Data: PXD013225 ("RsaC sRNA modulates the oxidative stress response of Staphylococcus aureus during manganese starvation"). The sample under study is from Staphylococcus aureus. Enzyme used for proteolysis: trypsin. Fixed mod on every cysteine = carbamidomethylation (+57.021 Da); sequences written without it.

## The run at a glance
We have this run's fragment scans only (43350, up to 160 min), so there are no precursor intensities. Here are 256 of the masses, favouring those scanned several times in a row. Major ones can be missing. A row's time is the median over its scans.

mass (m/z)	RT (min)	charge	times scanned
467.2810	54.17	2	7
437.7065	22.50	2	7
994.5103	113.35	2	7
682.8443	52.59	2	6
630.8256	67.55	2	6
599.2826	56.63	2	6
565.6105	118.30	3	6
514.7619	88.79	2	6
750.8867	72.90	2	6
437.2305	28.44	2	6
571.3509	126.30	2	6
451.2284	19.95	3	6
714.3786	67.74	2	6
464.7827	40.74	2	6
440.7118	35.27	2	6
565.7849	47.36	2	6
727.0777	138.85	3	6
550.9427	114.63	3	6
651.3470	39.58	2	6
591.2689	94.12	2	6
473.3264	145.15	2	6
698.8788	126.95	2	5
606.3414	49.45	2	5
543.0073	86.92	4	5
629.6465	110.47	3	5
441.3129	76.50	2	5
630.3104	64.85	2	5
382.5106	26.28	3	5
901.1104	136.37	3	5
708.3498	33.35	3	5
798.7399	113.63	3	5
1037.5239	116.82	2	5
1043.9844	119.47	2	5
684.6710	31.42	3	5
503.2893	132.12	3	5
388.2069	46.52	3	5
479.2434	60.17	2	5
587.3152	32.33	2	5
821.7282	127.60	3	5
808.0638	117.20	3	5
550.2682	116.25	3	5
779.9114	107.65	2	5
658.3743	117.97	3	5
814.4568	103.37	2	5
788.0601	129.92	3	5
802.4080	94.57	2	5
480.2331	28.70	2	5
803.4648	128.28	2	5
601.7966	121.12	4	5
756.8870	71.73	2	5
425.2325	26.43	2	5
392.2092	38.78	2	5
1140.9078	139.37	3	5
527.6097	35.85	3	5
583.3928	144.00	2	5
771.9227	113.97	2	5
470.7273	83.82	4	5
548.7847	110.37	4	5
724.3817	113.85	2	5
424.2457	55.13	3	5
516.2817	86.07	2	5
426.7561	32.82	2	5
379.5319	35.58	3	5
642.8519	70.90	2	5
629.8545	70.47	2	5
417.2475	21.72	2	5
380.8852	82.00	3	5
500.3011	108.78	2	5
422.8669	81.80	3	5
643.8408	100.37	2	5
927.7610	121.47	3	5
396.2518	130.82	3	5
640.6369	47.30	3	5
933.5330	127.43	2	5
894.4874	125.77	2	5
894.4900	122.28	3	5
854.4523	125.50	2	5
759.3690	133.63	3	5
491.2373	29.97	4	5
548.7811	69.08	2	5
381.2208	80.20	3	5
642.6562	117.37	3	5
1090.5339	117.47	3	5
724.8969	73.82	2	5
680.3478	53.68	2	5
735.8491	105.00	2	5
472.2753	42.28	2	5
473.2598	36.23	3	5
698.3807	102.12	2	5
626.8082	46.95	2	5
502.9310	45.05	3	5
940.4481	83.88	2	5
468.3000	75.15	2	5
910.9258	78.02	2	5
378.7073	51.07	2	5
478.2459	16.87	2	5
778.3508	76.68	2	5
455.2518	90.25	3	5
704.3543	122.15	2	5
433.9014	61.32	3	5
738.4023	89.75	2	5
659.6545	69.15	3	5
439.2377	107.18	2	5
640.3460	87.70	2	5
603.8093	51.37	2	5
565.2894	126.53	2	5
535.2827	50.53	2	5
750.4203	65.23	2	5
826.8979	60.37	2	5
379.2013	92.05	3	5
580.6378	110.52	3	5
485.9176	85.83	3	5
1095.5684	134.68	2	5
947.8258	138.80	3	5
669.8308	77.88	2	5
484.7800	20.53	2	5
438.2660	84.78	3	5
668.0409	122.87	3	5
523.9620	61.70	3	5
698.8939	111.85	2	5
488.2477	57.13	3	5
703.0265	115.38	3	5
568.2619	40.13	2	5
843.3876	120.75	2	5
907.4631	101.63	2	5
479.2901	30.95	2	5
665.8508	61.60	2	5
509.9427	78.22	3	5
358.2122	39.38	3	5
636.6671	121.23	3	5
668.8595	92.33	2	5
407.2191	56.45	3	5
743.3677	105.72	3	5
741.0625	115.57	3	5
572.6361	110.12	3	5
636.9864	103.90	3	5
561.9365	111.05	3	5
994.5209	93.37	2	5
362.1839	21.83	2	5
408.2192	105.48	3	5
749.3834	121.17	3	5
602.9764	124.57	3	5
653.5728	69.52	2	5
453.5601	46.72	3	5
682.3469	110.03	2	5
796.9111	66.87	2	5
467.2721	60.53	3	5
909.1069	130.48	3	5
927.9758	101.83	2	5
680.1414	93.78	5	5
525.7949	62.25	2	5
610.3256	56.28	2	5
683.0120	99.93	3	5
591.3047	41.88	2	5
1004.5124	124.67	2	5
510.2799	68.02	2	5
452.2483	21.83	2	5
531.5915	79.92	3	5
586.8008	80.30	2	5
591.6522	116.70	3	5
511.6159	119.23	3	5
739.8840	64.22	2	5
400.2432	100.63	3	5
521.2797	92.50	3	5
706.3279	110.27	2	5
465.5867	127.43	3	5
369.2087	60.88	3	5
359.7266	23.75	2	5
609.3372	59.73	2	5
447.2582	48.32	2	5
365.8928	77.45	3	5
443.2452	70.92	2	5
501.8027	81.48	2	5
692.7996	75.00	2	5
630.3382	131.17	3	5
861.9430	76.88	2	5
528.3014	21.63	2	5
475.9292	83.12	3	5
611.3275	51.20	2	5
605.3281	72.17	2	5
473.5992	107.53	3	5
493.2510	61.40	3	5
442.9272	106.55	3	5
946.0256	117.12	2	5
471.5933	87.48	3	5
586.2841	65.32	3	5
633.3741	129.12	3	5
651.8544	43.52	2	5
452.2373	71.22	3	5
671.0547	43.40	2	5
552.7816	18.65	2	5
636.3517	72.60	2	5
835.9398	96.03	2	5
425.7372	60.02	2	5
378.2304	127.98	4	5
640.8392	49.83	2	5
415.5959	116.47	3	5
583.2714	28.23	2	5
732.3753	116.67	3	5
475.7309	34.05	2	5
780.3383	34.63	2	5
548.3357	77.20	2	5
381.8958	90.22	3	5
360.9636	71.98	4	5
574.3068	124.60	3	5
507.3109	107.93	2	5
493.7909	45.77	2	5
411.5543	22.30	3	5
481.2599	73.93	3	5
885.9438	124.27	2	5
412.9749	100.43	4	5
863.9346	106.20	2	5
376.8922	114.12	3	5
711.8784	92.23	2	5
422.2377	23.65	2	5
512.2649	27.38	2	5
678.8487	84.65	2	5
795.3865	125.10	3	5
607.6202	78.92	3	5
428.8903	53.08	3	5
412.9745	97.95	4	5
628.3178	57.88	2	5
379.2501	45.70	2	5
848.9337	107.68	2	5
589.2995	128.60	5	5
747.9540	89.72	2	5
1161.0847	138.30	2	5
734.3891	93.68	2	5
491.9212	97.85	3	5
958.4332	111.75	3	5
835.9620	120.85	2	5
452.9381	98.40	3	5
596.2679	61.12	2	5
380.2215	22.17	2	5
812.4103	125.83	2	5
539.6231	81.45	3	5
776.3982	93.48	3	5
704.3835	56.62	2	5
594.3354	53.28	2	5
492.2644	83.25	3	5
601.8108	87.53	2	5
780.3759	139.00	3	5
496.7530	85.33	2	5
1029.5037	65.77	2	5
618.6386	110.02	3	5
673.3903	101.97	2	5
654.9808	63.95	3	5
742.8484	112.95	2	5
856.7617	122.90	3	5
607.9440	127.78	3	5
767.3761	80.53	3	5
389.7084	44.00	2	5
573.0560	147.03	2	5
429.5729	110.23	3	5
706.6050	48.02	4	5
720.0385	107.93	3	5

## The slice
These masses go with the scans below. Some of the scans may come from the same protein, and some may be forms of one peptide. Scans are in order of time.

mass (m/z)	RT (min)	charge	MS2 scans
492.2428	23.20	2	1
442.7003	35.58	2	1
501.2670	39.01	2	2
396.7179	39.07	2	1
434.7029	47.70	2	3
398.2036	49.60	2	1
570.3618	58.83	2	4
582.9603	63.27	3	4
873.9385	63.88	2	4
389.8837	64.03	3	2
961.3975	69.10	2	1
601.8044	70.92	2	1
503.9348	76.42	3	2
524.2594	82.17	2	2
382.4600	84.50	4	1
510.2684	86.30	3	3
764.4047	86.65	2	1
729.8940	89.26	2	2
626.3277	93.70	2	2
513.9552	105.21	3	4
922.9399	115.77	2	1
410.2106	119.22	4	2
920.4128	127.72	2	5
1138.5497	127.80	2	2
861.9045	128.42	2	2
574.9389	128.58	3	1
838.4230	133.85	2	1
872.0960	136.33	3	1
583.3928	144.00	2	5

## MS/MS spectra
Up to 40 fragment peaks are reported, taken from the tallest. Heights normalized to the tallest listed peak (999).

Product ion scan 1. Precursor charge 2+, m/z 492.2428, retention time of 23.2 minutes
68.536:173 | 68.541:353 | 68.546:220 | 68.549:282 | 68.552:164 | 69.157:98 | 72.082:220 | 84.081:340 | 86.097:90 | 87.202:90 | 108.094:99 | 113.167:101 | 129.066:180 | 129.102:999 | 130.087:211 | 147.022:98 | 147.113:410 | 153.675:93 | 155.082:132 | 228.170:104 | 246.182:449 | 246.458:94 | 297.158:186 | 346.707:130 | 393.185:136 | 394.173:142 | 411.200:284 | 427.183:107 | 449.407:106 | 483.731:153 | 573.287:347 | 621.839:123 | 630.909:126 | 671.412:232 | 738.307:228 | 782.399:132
Matched peaks: y1 (147.113); y2 (246.182); y5 (573.287); b3 (297.158); b4 (411.200); b7 (738.307); y1-H2O (129.102); y1-NH3 (130.087); y2-H2O (228.170); b4-H2O (393.185); b4-NH3 (394.173); p-NH3++ (483.731); internal-PDDV (427.183); immonium V (72.082); immonium K-NH3 (84.081)
ID: (pyro)-QGKNPDDVK
Estimated confidence: very strong
Alternatives: none close

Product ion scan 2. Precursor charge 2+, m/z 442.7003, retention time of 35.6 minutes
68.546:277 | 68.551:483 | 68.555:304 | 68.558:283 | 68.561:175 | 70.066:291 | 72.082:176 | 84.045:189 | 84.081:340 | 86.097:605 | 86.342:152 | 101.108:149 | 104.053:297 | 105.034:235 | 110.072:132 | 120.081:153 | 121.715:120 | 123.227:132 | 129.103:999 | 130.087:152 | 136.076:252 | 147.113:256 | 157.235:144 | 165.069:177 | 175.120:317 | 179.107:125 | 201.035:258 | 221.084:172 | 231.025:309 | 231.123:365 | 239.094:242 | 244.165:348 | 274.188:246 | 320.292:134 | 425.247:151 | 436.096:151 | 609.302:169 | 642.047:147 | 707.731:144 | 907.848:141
Matched peaks: y1 (175.120); y2 (274.188); y5 (609.302); immonium V (72.082); immonium Q-NH3 (84.045); immonium M (104.053); immonium Y (136.076)
ID: M(ox)QGYDVR
Estimated confidence: strong
Alternatives: none close

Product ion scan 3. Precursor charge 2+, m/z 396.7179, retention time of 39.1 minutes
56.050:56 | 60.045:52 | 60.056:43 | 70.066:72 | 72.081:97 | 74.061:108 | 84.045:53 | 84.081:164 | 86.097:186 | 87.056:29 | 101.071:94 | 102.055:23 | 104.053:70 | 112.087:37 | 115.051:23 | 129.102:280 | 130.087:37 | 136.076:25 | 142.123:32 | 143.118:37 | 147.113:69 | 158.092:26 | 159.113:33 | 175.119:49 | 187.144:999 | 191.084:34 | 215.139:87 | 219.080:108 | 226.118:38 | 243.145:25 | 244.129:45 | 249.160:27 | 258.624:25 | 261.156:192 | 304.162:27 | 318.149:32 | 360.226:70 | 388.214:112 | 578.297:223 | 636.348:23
Matched peaks: y1 (147.113); y2 (261.156); y3 (360.226); y5 (578.297); b2 (215.139); y1-H2O (129.102); y1-NH3 (130.087); y2-H2O (243.145); y2-NH3 (244.129); a1 (74.061); a2 (187.144); internal-SM-CO (191.084); internal-SM (219.080); internal-SMV (318.149); immonium S (60.045); immonium V (72.081); immonium K-NH3 (84.081); immonium L/I (86.097); immonium N (87.056); immonium M (104.053)
ID: TISMVNK
Estimated confidence: very strong
Alternatives: none close

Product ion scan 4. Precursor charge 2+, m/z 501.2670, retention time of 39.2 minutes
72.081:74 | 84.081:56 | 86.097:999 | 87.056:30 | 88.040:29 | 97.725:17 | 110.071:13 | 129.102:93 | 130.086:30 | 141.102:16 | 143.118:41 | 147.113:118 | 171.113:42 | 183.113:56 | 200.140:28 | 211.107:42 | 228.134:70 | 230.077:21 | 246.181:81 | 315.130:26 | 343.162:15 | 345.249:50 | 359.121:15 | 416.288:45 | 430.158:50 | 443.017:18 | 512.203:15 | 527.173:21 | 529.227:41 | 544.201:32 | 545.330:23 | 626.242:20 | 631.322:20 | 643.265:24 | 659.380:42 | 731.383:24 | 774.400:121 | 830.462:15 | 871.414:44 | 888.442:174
Matched peaks: y1 (147.113); y2 (246.181); y3 (345.249); y4 (416.288); y5 (545.330); y7 (774.400); y8 (888.442); b2 (228.134); b3 (343.162); y1-H2O (129.102); y1-NH3 (130.086); y8-NH3 (871.414); b2-NH3 (211.107); a2 (200.140); internal-AV-CO (143.118); internal-AV (171.113); internal-ND (230.077); internal-NEA (315.130); internal-DNE (359.121); internal-DNEA (430.158); immonium V (72.081); immonium K-NH3 (84.081); immonium L/I (86.097); immonium N (87.056); immonium D (88.040)
ID: INDNEAVVK
Estimated confidence: very strong
Alternatives: none close

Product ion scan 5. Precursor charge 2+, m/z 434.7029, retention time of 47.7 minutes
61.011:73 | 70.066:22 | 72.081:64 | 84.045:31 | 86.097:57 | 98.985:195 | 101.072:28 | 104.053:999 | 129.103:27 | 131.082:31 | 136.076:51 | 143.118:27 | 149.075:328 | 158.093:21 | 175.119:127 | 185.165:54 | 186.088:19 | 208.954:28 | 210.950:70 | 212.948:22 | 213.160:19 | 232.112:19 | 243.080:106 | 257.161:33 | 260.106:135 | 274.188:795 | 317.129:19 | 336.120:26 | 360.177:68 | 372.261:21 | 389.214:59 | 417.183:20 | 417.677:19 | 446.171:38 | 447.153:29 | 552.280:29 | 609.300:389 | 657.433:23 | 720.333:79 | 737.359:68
Relative to scan 2, this peptide measures about 15.99 Da lighter. The peaks in common include that scan's y1, y2 and y5.
Matched peaks: y1 (175.119); y2 (274.188); y3 (389.214); y4 (552.280); y5 (609.300); y6 (737.359); b2 (260.106); b3 (317.129); y1-NH3 (158.093); y2-NH3 (257.161); y6-NH3 (720.333); y6-H2O++ (360.177); b2-NH3 (243.080); a2 (232.112); internal-QG (186.088); internal-GYD (336.120); immonium V (72.081); immonium Q-NH3 (84.045); immonium Q (101.072); immonium M (104.053); immonium Y (136.076)
ID: MQGYDVR
Estimated confidence: very strong
Alternatives: none close

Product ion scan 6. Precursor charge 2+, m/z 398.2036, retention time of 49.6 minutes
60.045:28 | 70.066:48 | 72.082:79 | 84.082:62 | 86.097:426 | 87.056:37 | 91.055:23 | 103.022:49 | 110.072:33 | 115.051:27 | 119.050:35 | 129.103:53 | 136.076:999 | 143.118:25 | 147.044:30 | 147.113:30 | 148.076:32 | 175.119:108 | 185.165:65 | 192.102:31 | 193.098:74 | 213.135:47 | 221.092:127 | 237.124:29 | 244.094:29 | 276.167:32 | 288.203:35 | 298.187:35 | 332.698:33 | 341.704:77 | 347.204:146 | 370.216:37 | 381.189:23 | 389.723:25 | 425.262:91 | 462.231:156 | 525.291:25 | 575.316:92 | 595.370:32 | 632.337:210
Matched peaks: y1 (175.119); y2 (276.167); y3 (347.204); y4 (462.231); y5 (575.316); y6 (632.337); b2 (221.092); a2 (193.098); immonium L/I (86.097); immonium Y (136.076)
ID: YGLDATR
Estimated confidence: very strong
Alternatives: none close

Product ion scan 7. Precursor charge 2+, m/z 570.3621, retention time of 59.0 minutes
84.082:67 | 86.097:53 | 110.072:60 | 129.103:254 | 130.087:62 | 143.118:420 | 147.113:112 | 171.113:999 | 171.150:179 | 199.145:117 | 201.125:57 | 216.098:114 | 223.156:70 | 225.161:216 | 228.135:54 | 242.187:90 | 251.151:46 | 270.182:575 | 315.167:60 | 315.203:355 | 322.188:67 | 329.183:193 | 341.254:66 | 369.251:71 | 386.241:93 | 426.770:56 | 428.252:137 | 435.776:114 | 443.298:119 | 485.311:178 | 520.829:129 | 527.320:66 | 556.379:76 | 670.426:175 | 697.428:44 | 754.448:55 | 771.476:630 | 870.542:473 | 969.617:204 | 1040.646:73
Matched peaks: y1 (147.113); y3 (315.203); y4 (443.298); y5 (556.379); y6 (670.426); y7 (771.476); y7++ (386.241); y8 (870.542); y8++ (435.776); y9 (969.617); y9++ (485.311); y10 (1040.646); y10++ (520.829); b2 (171.113); b3 (270.182); b4 (369.251); b7 (697.428); y1-H2O (129.103); y1-NH3 (130.087); y2-NH3 (201.125); y7-NH3 (754.448); y8-H2O++ (426.770); a2 (143.118); a3 (242.187); a4 (341.254); internal-VV-CO (171.150); internal-VV (199.145); internal-TN (216.098); internal-NL (228.135); internal-VTN (315.167); internal-TNL (329.183); internal-VTNL (428.252); immonium K-NH3 (84.082); immonium L/I (86.097)
ID: VAVVTNLKPAK
Estimated confidence: very strong
Alternatives: none close

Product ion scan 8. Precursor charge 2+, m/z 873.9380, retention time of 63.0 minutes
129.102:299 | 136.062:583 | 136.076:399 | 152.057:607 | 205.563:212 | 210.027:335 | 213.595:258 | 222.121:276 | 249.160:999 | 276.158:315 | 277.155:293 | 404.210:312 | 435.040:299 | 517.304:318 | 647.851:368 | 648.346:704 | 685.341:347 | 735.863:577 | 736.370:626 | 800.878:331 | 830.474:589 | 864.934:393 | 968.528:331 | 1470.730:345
Matched peaks: y2 (276.158); y3 (404.210); y4 (517.304); y7 (830.474); y12++ (685.341); y13 (1470.730); y13++ (735.863); b2 (277.155); b13++ (736.370); b14++ (800.878); y1-H2O (129.102); a2 (249.160); p-H2O++ (864.934); immonium Y (136.076)
ID: YLTGTDEHGQKIQEK
Estimated confidence: very strong
Alternatives: none close

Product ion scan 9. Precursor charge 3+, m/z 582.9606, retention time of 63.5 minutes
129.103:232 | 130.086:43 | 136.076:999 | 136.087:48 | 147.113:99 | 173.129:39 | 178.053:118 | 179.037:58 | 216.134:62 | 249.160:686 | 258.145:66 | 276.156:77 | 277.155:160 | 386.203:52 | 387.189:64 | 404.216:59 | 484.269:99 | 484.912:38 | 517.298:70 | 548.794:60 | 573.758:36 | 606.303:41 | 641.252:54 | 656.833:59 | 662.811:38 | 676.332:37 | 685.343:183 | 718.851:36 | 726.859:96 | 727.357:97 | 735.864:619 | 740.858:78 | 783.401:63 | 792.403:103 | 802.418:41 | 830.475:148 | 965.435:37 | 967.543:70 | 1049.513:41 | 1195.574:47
Same neutral mass as scan 8, in a different charge state and at about the same time. Shared peaks include scan 8's b2, y2, y3, y4, y7, y12++ and y13++.
Matched peaks: y1 (147.113); y2 (276.156); y3 (404.216); y4 (517.298); y7 (830.475); y8 (967.543); y8++ (484.269); y9++ (548.794); y10++ (606.303); y11++ (656.833); y12++ (685.343); y13++ (735.864); y14++ (792.403); b2 (277.155); y1-H2O (129.103); y1-NH3 (130.086); y2-H2O (258.145); y3-H2O (386.203); y3-NH3 (387.189); y12-H2O++ (676.332); y13-H2O++ (726.859); y14-H2O++ (783.401); b13-H2O++ (727.357); a2 (249.160); immonium Y (136.076)
ID: YLTGTDEHGQKIQEK
Estimated confidence: very strong
Alternatives: none close

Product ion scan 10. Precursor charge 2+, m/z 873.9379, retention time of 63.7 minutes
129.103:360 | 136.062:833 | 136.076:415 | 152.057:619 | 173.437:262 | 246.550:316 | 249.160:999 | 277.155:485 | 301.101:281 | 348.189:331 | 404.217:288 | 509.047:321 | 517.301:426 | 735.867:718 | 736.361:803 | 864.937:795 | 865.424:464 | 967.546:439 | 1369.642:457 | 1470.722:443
The same precursor as scan 8. Shared peaks include that scan's b2, b13++, y3, y4, y13 and y13++.
Matched peaks: y3 (404.217); y4 (517.301); y8 (967.546); y13 (1470.722); y13++ (735.867); b2 (277.155); b13++ (736.361); y1-H2O (129.103); a2 (249.160); p-H2O++ (864.937); p-NH3++ (865.424); immonium Y (136.076)
ID: YLTGTDEHGQKIQEK
Estimated confidence: strong
Alternatives: none close

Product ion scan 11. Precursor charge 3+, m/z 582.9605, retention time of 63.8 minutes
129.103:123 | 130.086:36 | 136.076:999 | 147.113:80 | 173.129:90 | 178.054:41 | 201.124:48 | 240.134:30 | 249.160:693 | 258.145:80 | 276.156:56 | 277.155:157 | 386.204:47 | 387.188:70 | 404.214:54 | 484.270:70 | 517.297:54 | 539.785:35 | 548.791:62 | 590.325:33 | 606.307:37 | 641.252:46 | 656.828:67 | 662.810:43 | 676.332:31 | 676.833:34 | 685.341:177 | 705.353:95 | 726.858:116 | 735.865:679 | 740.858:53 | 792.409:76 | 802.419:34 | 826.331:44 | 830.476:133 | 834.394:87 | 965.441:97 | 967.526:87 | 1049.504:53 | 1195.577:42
The same precursor as scan 9 and at about the same time. The peaks in common include that scan's y8, y8++, y9++, y10++, y11++, y12++, y13++ and y14++.
Matched peaks: y1 (147.113); y2 (276.156); y3 (404.214); y4 (517.297); y7 (830.476); y8 (967.526); y8++ (484.270); y9++ (548.791); y10++ (606.307); y11++ (656.828); y12++ (685.341); y13++ (735.865); y14++ (792.409); b2 (277.155); y1-H2O (129.103); y1-NH3 (130.086); y2-H2O (258.145); y3-H2O (386.204); y3-NH3 (387.188); y9-H2O++ (539.785); y12-H2O++ (676.332); y12-NH3++ (676.833); y13-H2O++ (726.858); a2 (249.160); immonium Y (136.076)
ID: YLTGTDEHGQKIQEK
Estimated confidence: very strong
Alternatives: none close

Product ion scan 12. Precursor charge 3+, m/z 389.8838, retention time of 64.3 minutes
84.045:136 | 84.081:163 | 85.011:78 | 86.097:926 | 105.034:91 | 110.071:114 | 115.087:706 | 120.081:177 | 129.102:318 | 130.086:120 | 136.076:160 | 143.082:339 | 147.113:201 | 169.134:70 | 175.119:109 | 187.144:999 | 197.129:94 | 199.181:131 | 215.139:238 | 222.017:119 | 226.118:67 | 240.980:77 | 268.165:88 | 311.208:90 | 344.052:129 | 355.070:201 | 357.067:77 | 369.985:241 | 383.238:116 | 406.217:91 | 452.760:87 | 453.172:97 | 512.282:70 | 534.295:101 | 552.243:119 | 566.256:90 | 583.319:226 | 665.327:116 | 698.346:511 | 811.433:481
Matched peaks: y1 (147.113); y3 (383.238); y4 (512.282); y5 (583.319); y6 (698.346); y7 (811.433); y7++ (406.217); b2 (143.082); y1-H2O (129.102); y1-NH3 (130.086); b3-H2O (226.118); a2 (115.087); internal-TI-CO (187.144); internal-TI-H2O (197.129); internal-TI (215.139); internal-DAEH (453.172); immonium E-H2O (84.045); immonium K-NH3 (84.081); immonium L/I (86.097); immonium H (110.071)
ID: AATIIDAEHVK
Estimated confidence: very strong
Alternatives: none close

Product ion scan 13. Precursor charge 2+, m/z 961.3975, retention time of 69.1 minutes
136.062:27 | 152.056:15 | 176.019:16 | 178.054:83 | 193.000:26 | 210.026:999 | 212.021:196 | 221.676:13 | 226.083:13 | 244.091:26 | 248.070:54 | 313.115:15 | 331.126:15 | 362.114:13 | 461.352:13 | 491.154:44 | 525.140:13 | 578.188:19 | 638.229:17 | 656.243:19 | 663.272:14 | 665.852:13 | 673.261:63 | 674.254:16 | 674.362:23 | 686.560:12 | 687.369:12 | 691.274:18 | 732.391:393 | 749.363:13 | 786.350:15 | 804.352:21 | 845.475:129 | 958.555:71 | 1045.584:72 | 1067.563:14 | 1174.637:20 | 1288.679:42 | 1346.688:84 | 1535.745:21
Matched peaks: no assignments
ID: no reliable match

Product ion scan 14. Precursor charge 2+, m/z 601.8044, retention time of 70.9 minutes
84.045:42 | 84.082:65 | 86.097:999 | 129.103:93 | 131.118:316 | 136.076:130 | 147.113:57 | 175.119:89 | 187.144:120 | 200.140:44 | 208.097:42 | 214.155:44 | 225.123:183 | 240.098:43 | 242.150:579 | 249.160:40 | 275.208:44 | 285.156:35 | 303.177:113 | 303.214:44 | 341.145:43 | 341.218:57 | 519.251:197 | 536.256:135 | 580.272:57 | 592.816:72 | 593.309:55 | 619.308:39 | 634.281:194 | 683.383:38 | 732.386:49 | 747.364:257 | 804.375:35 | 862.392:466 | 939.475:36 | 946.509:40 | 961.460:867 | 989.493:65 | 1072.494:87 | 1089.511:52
Matched peaks: y1 (175.119); y2 (303.177); y4 (519.251); y5 (634.281); y6 (747.364); y7 (862.392); y8 (961.460); y9 (1089.511); b2 (242.150); b3 (341.218); y9-NH3 (1072.494); y9-H2O++ (536.256); b2-NH3 (225.123); a2 (214.155); immonium E-H2O (84.045); immonium L/I (86.097)
ID: IQVDLDSEQR
Estimated confidence: very strong
Alternatives: none close

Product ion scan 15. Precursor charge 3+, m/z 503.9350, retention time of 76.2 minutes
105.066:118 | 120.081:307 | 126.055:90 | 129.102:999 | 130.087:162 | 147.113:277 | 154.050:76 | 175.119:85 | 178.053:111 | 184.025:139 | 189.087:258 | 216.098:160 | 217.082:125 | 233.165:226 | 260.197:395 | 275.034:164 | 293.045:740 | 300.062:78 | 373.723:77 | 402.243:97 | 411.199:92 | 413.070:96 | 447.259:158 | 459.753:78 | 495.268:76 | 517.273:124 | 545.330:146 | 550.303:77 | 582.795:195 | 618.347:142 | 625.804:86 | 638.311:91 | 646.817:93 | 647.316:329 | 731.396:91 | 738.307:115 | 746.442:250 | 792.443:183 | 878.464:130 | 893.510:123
Compared with scan 1, the neutral mass is about 526.31 Da heavier. Recurring here: scan 1's b4, b7 and y1.
Matched peaks: y1 (147.113); y2 (260.197); y5 (545.330); y10++ (550.303); b4 (411.199); b7 (738.307); b12++ (625.804); y1-H2O (129.102); y1-NH3 (130.087)
ID: (pyro)-QGKNPDDVKIGDLK
Estimated confidence: strong
Alternatives: none close

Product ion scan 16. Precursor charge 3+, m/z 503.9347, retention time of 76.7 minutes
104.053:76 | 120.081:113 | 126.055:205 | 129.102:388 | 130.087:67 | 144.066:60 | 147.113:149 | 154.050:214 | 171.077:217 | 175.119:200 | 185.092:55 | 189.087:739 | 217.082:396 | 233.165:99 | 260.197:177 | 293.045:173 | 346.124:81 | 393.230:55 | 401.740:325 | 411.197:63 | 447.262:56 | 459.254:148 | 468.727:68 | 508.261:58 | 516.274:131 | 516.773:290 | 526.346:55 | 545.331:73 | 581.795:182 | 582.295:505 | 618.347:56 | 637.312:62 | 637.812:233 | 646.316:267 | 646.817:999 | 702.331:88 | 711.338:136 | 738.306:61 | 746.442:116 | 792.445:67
The same precursor as scan 15 and at about the same time. The peaks in common include that scan's b4, b7, y1, y2 and y5.
Matched peaks: y1 (147.113); y2 (260.197); y5 (545.331); b4 (411.197); b7 (738.306); y1-H2O (129.102); y1-NH3 (130.087)
ID: (pyro)-QGKNPDDVKIGDLK
Estimated confidence: strong
Alternatives: none close

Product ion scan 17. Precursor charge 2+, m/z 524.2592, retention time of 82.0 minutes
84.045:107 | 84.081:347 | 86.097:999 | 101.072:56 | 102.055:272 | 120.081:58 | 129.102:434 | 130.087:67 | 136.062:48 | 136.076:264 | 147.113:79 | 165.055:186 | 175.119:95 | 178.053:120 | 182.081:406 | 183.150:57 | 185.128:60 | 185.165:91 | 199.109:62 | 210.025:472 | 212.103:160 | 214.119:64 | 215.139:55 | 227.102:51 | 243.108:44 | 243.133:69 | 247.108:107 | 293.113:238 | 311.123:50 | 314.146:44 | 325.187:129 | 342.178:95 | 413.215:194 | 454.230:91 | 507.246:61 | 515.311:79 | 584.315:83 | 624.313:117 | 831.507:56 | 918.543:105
Matched peaks: y1 (182.081); y2 (311.123); b2 (214.119); b3 (342.178); b4 (413.215); b6 (624.313); y2-H2O (293.113); internal-NQA (314.146); internal-PNI (325.187); internal-PNIE (454.230); immonium E-H2O (84.045); immonium L/I (86.097); immonium Q (101.072); immonium E (102.055); immonium Y (136.076)
ID: VNQAPNIEY
Estimated confidence: very strong
Alternatives: none close

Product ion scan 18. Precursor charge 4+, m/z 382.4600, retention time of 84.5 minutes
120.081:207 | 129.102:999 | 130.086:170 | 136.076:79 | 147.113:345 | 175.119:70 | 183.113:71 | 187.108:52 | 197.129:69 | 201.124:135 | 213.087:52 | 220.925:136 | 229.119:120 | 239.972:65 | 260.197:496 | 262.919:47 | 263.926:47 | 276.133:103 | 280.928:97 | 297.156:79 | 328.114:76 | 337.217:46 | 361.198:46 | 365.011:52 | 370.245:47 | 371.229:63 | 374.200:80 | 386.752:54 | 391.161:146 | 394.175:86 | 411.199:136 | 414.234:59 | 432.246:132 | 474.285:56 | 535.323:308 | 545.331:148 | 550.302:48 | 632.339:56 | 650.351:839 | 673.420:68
Relative to scan 15, the neutral mass is about 17.03 Da heavier. The peaks in common include scan 15's y1, y2, y5 and y10++.
Matched peaks: y1 (147.113); y2 (260.197); y4 (432.246); y5 (545.331); y6 (673.420); y6++ (337.217); y7++ (386.752); y10++ (550.302); y1-H2O (129.102); y1-NH3 (130.086); y4-H2O (414.234); b3-NH3 (297.156); b4-NH3 (411.199); internal-PDD (328.114)
ID: QGKNPDDVKIGDLK
Estimated confidence: very strong
Alternatives: none close

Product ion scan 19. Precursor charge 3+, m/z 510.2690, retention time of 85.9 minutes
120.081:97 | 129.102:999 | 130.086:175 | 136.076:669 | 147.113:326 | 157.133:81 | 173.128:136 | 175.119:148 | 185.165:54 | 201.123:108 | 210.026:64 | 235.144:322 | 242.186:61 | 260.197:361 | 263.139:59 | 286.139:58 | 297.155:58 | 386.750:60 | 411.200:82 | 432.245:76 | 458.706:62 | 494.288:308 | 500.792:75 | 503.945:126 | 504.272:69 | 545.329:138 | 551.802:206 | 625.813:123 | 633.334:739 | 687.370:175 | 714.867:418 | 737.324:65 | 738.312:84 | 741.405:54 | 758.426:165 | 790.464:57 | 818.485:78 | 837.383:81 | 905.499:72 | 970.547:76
Matched peaks: y1 (147.113); y2 (260.197); y4 (432.245); y5 (545.329); y7++ (386.750); y1-H2O (129.102); y1-NH3 (130.086); y2-H2O (242.186); b3-NH3 (297.155); b4-H2O (411.200); b7-H2O (738.312); internal-IGD (286.139)
ID: QGKDPDDVKIGDLK as its M+1 isotope
Estimated confidence: strong
Alternatives: VYYDTSNRQILR as its M+1 isotope (very weak)

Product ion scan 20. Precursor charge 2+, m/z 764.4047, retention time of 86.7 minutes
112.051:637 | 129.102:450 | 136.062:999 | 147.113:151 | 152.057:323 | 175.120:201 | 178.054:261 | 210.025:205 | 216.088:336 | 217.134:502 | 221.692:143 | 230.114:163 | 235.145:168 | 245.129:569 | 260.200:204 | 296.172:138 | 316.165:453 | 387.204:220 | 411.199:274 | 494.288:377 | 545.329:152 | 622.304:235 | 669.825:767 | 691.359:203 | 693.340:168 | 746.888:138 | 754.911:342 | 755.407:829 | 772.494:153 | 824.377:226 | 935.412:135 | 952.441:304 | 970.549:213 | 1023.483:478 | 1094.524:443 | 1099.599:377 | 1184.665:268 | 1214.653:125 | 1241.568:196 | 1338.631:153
Matched peaks: y1 (147.113); y2 (260.200); y5 (545.329); y7 (772.494); y10 (1099.599); b13++ (691.359); y1-H2O (129.102); b3-H2O (296.172); b4-H2O (411.199); p-H2O++ (755.407)
ID: QGKDPDDVKIGDLK
Estimated confidence: strong
Alternatives: none close

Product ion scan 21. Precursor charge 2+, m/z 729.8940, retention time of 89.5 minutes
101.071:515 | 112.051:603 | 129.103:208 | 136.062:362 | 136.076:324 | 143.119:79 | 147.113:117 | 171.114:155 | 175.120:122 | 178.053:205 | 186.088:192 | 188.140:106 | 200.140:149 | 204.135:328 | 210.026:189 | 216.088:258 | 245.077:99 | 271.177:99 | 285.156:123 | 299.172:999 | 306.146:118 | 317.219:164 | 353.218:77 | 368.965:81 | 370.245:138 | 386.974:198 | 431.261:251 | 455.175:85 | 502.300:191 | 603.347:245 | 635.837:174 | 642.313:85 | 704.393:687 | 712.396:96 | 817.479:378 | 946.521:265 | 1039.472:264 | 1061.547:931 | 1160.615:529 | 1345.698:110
Matched peaks: y1 (147.113); y2 (204.135); y3 (317.219); y4 (431.261); y5 (502.300); y6 (603.347); y7 (704.393); y8 (817.479); y9 (946.521); y10 (1061.547); y11 (1160.615); y13 (1345.698); b2 (171.114); b3 (299.172); b6 (642.313); y1-H2O (129.103); y12-H2O++ (635.837); a2 (143.119); a3 (271.177); internal-GQ (186.088); internal-DE (245.077); internal-GQV (285.156); immonium Q (101.071)
ID: LGQVDEITTANIGK
Estimated confidence: very strong
Alternatives: none close

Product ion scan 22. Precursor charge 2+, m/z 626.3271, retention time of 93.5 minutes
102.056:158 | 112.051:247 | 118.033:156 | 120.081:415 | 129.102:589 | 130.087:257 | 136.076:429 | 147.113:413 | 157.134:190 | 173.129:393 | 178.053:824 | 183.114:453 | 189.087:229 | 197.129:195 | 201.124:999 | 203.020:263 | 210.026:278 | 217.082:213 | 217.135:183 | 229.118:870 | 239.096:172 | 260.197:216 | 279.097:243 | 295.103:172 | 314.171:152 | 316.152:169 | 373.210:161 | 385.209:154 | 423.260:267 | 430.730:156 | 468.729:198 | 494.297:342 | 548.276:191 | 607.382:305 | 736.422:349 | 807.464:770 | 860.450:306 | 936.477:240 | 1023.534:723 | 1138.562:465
Matched peaks: y1 (147.113); y2 (260.197); y3 (423.260); y4 (494.297); y5 (607.382); y6 (736.422); y7 (807.464); y9 (1023.534); y10 (1138.562); b2 (229.118); b3 (316.152); y1-H2O (129.102); y1-NH3 (130.087); a2 (201.124); internal-SE-CO (189.087); internal-SE (217.082); internal-AEI (314.171); internal-AEIA (385.209); immonium E (102.056); immonium Y (136.076)
ID: LDSEAEIAYIK
Estimated confidence: very strong
Alternatives: none close

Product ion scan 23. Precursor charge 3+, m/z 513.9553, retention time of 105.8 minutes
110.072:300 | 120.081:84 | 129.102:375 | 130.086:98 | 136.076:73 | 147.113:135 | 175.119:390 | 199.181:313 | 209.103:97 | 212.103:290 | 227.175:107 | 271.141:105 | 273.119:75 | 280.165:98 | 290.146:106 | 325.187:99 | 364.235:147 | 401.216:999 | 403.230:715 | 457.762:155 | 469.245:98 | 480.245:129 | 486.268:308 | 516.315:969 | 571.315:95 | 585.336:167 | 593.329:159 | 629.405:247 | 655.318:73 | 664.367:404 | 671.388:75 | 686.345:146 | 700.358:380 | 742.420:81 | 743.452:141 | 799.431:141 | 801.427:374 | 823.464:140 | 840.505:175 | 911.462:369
Matched peaks: y1 (175.119); y2 (290.146); y3 (403.230); y4 (516.315); y5 (629.405); y6 (743.452); y7 (840.505); b5 (486.268); b6 (585.336); b7 (700.358); b9 (911.462); y2-NH3 (273.119); y7-NH3 (823.464); b5-NH3 (469.245); internal-IL-CO (199.181); internal-PN (212.103); internal-IL (227.175); internal-GNV (271.141); internal-PNI (325.187)
ID: SKGNVVDPNILIDR
Estimated confidence: very strong
Alternatives: none close

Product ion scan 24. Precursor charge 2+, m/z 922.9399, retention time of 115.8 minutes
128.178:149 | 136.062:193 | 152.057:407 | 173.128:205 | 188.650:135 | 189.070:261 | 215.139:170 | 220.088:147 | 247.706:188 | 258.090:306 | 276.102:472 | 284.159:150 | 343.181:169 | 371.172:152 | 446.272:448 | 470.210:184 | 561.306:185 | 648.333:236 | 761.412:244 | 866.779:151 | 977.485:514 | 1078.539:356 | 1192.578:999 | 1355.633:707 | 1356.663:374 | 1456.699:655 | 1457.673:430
Matched peaks: y4 (446.272); y5 (561.306); y6 (648.333); y7 (761.412); y9 (977.485); y10 (1078.539); y11 (1192.578); y12 (1355.633); y13 (1456.699); b2 (189.070); b3 (276.102); b3-H2O (258.090); b4-H2O (371.172); internal-LT (215.139)
ID: GMSLTYNTSELSDTGLR
Estimated confidence: very strong
Alternatives: none close

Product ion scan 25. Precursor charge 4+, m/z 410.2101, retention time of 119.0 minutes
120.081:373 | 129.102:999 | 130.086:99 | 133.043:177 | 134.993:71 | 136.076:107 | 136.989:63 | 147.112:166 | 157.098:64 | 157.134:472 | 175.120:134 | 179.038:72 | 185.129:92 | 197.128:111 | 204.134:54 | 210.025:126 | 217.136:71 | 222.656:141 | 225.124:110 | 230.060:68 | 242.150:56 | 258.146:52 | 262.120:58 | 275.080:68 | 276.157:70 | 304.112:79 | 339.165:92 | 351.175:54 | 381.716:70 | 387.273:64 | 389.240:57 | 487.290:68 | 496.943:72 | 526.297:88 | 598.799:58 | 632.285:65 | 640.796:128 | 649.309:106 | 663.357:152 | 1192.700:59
Matched peaks: y1 (147.112); y2 (276.157); y3 (389.240); y4 (526.297); y5 (663.357); y6++ (381.716); y10++ (649.309); b2 (185.129); b3 (242.150); y1-H2O (129.102); y1-NH3 (130.086); y2-H2O (258.146); y10-NH3++ (640.796); a2 (157.134); internal-NVH (351.175); immonium F (120.081); immonium C(cam) (133.043)
ID: AIGVCNFNVHHLEK
Estimated confidence: weak
Alternatives: AIGVCNFNVHHIEK (weak)

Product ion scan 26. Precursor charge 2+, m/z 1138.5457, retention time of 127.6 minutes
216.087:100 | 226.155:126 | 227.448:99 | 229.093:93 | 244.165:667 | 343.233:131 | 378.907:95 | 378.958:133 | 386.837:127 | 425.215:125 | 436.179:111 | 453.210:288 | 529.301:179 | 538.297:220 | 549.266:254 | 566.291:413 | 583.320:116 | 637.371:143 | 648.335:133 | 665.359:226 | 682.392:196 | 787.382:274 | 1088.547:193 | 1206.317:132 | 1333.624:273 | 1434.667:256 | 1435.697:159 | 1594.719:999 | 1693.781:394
Matched peaks: y2 (244.165); y3 (343.233); y5 (529.301); y7 (787.382); y10 (1088.547); y12 (1333.624); y13 (1434.667); y14 (1594.719); y15 (1693.781); b6 (583.320); b7 (682.392); y2-H2O (226.155); b5-NH3 (453.210); b6-NH3 (566.291); b7-NH3 (665.359); internal-NN (229.093)
ID: LGANNLVCTMNSTIEEGEVPK
Estimated confidence: strong
Alternatives: none close

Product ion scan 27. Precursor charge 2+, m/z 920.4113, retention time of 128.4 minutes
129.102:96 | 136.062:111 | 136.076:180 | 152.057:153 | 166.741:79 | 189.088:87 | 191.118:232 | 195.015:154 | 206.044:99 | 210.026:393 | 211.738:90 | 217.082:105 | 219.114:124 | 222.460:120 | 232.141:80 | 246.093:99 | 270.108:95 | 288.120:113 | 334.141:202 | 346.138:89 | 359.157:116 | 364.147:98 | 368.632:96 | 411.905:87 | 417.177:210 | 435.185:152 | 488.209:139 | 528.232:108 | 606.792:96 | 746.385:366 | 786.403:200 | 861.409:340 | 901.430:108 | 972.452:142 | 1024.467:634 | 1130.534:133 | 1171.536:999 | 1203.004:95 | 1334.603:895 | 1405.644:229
Matched peaks: y2 (232.141); y7 (746.385); y8 (861.409); y9 (1024.467); y10 (1171.536); y11 (1334.603); y12 (1405.644); b2 (219.114); b3 (334.141); b4 (435.185); b4-H2O (417.177); b5-H2O (488.209); a2 (191.118); internal-DT-CO (189.088); internal-DT (217.082); internal-DTA-H2O (270.108); internal-DTA (288.120); immonium Y (136.076)
ID: AFDTAYFYDNEASLGR
Estimated confidence: very strong
Alternatives: none close

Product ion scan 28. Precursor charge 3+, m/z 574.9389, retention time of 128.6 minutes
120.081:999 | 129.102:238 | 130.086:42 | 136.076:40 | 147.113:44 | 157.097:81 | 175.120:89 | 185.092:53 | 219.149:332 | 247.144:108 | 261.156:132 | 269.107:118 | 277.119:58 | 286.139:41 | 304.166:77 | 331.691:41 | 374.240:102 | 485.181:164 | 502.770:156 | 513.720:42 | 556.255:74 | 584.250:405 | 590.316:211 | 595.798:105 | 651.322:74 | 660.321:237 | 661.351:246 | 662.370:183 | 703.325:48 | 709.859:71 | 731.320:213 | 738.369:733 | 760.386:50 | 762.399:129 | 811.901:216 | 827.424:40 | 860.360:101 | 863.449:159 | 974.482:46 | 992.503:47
Matched peaks: y1 (147.113); y3 (261.156); y4 (374.240); y6 (590.316); y7 (661.351); y8 (762.399); y9 (863.449); b2 (269.107); b4 (485.181); b5 (584.250); b6 (731.320); b7 (860.360); y1-H2O (129.102); y1-NH3 (130.086); y10-H2O (974.482); a5 (556.255); a6 (703.325); internal-VF-CO (219.149); internal-VF (247.144); internal-FE (277.119); immonium F (120.081)
ID: HMTDVFETTASELGGK
Estimated confidence: very strong
Alternatives: none close

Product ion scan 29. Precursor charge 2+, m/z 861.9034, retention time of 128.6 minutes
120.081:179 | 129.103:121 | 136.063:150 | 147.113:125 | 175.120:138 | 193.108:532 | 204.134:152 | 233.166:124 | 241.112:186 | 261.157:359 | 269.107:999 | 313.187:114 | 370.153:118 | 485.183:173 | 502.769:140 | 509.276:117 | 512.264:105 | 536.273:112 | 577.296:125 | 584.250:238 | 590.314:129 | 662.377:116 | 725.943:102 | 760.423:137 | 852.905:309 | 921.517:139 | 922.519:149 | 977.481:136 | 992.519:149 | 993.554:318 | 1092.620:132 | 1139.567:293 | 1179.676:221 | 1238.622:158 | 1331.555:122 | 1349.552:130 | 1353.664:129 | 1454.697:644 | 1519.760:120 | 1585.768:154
The same neutral mass as scan 28, at another charge and at about the same time. Shared peaks include scan 28's b2, b4, b5, y1, y3 and y6.
Matched peaks: y1 (147.113); y2 (204.134); y3 (261.157); y6 (590.314); y11 (1139.567); y12 (1238.622); y13 (1353.664); y14 (1454.697); b2 (269.107); b3 (370.153); b4 (485.183); b5 (584.250); b12 (1349.552); y1-H2O (129.103); b12-H2O (1331.555); a2 (241.112); p-H2O++ (852.905); immonium F (120.081)
ID: HMTDVFETTASELGGK
Estimated confidence: very strong
Alternatives: none close

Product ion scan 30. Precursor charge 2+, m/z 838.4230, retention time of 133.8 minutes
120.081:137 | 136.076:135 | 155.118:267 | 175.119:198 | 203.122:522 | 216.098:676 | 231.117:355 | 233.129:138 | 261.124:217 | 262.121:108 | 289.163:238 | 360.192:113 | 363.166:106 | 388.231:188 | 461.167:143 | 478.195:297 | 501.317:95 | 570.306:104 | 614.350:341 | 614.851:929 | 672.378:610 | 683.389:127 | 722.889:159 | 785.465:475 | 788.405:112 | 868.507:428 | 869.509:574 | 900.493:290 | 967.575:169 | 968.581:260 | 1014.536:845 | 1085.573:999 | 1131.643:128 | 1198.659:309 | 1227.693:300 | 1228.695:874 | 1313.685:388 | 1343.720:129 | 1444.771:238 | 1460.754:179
Matched peaks: y1 (175.119); y2 (289.163); y3 (388.231); y4 (501.317); y6 (672.378); y7 (785.465); y8 (900.493); y9 (1014.536); y10 (1085.573); y11 (1198.659); y12 (1313.685); y13 (1460.754); b2 (216.098); b3 (363.166); b4 (478.195); b4-NH3 (461.167); internal-NF (262.121); immonium F (120.081)
ID: TNFDLANDLGNLVNR
Estimated confidence: very strong
Alternatives: none close
Likely also present: VMTDPYVGKLTFFR (2+), giving b2 (231.117); y4 (570.306); y5 (683.389); y7 (868.507); y8 (967.575); y10 (1227.693)

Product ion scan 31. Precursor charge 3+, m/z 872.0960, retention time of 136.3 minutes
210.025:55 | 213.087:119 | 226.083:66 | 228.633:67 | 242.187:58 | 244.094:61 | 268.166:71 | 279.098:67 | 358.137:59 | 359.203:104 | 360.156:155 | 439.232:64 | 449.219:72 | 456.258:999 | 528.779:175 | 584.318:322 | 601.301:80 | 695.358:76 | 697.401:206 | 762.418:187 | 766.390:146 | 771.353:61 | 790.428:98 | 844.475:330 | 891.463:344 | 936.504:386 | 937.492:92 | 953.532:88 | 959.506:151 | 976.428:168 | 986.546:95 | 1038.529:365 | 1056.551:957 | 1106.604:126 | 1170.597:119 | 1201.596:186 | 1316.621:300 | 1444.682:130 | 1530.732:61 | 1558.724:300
Matched peaks: y3 (359.203); y4 (456.258); y4++ (228.633); y5 (584.318); y6 (697.401); y7 (844.475); y8 (959.506); y9 (1056.551); y9++ (528.779); y10 (1170.597); b6 (762.418); b7 (891.463); b8 (1038.529); b9 (1201.596); b9++ (601.301); b10 (1316.621); b11 (1444.682); b12 (1558.724); y4-NH3 (439.232); b12-NH3++ (771.353); a12 (1530.732); internal-PD (213.087); internal-DQ (244.094); internal-YD (279.098); internal-DQN (358.137); internal-PDF (360.156)
ID: YTDRLLEFYDQNPDFIQPPSR
Estimated confidence: strong
Alternatives: none close
Likely also present: IKPGDTIVEPTSGNTGIGLAFVCAAK (3+), giving b2 (242.187); y4 (449.219); y6 (695.358); y7 (766.390); y9 (936.504); b9 (953.532); y11 (1106.604)

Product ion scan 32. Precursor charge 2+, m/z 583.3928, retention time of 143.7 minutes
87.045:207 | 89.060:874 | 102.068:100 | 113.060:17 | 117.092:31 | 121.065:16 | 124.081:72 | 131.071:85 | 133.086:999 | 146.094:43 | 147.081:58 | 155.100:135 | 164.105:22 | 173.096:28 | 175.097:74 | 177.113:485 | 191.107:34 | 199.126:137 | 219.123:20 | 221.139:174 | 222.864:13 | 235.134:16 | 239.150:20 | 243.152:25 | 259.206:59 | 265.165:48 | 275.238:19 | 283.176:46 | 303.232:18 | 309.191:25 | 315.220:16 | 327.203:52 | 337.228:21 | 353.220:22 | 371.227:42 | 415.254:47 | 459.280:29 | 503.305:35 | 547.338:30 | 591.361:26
Matched peaks: no assignments
ID: unidentified

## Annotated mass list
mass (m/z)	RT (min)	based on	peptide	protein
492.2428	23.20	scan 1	(pyro)-QGKNPDDVK	Oxidoreductase of aldo/keto reductase family, subgroup 1 (A0A8G2MA11)
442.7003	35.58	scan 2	M(ox)QGYDVR	metG
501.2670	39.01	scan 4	INDNEAVVK	M20/M25/M40 family metallo-hydrolase (A0A641ABF2)
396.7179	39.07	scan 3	TISMVNK	metG
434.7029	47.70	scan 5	MQGYDVR	metG
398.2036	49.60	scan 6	YGLDATR	metG
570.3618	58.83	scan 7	VAVVTNLKPAK	metG
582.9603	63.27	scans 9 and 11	YLTGTDEHGQKIQEK	metG
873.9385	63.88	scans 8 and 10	YLTGTDEHGQKIQEK	metG
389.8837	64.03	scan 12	AATIIDAEHVK	metG
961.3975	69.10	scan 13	unknown	-
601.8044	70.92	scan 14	IQVDLDSEQR	metG
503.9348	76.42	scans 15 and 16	(pyro)-QGKNPDDVKIGDLK	Oxidoreductase of aldo/keto reductase family, subgroup 1 (A0A8G2MA11)
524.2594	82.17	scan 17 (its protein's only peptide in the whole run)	VNQAPNIEY	SAV2627.1 (rests on one peptide)
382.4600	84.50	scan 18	QGKNPDDVKIGDLK	Oxidoreductase of aldo/keto reductase family, subgroup 1 (A0A8G2MA11)
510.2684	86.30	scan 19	QGKDPDDVKIGDLK as its M+1 isotope	Oxidoreductase of aldo/keto reductase family, subgroup 1 (A0A8G2MA11) (or a close relative)
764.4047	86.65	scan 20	QGKDPDDVKIGDLK	Oxidoreductase of aldo/keto reductase family, subgroup 1 (A0A8G2MA11) (or a close relative)
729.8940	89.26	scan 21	LGQVDEITTANIGK	M20/M25/M40 family metallo-hydrolase (A0A641ABF2)
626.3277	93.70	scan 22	LDSEAEIAYIK	metG
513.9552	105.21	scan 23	SKGNVVDPNILIDR	metG
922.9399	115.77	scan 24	GMSLTYNTSELSDTGLR	parC
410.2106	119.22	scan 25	AIGVCNFNVHHLEK (I or L uncertain)	Oxidoreductase of aldo/keto reductase family, subgroup 1 (A0A8G2MA11)
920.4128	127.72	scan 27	AFDTAYFYDNEASLGR	Oxidoreductase of aldo/keto reductase family, subgroup 1 (A0A8G2MA11)
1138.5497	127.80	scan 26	LGANNLVCTMNSTIEEGEVPK	M20/M25/M40 family metallo-hydrolase (A0A641ABF2)
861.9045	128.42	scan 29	HMTDVFETTASELGGK	M20/M25/M40 family metallo-hydrolase (A0A641ABF2)
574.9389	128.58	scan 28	HMTDVFETTASELGGK	M20/M25/M40 family metallo-hydrolase (A0A641ABF2)
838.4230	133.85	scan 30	TNFDLANDLGNLVNR	metG
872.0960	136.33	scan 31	YTDRLLEFYDQNPDFIQPPSR	metG
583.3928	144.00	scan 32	unknown	-

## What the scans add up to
- Scans 1, 15, 16, 18, 19, 20, 25 and 27: 5 peptides of Oxidoreductase of aldo/keto reductase family, subgroup 1 (yvgN_2, A0A8G2MA11). These scans cover residues 43-58, 135-148 and 266-279 of its 279 residues. 1 of the peptides could also come from a close relative.
- Scans 2, 3, 5, 6, 7, 8, 9, 10, 11, 12, 14, 22, 23, 30 and 31: 11 peptides of Methionine--tRNA ligase (metG, P67578). These scans cover residues 39-60, 177-197, 312-332, 356-377, 522-532, 565-575, 583-592 and 612-622 of its 657 residues.
- Scans 4, 21, 26, 28 and 29: 4 peptides of M20/M25/M40 family metallo-hydrolase (D7S40_03605, A0A641ABF2). These scans cover residues 53-73, 218-231, 265-280 and 294-302 of its 377 residues.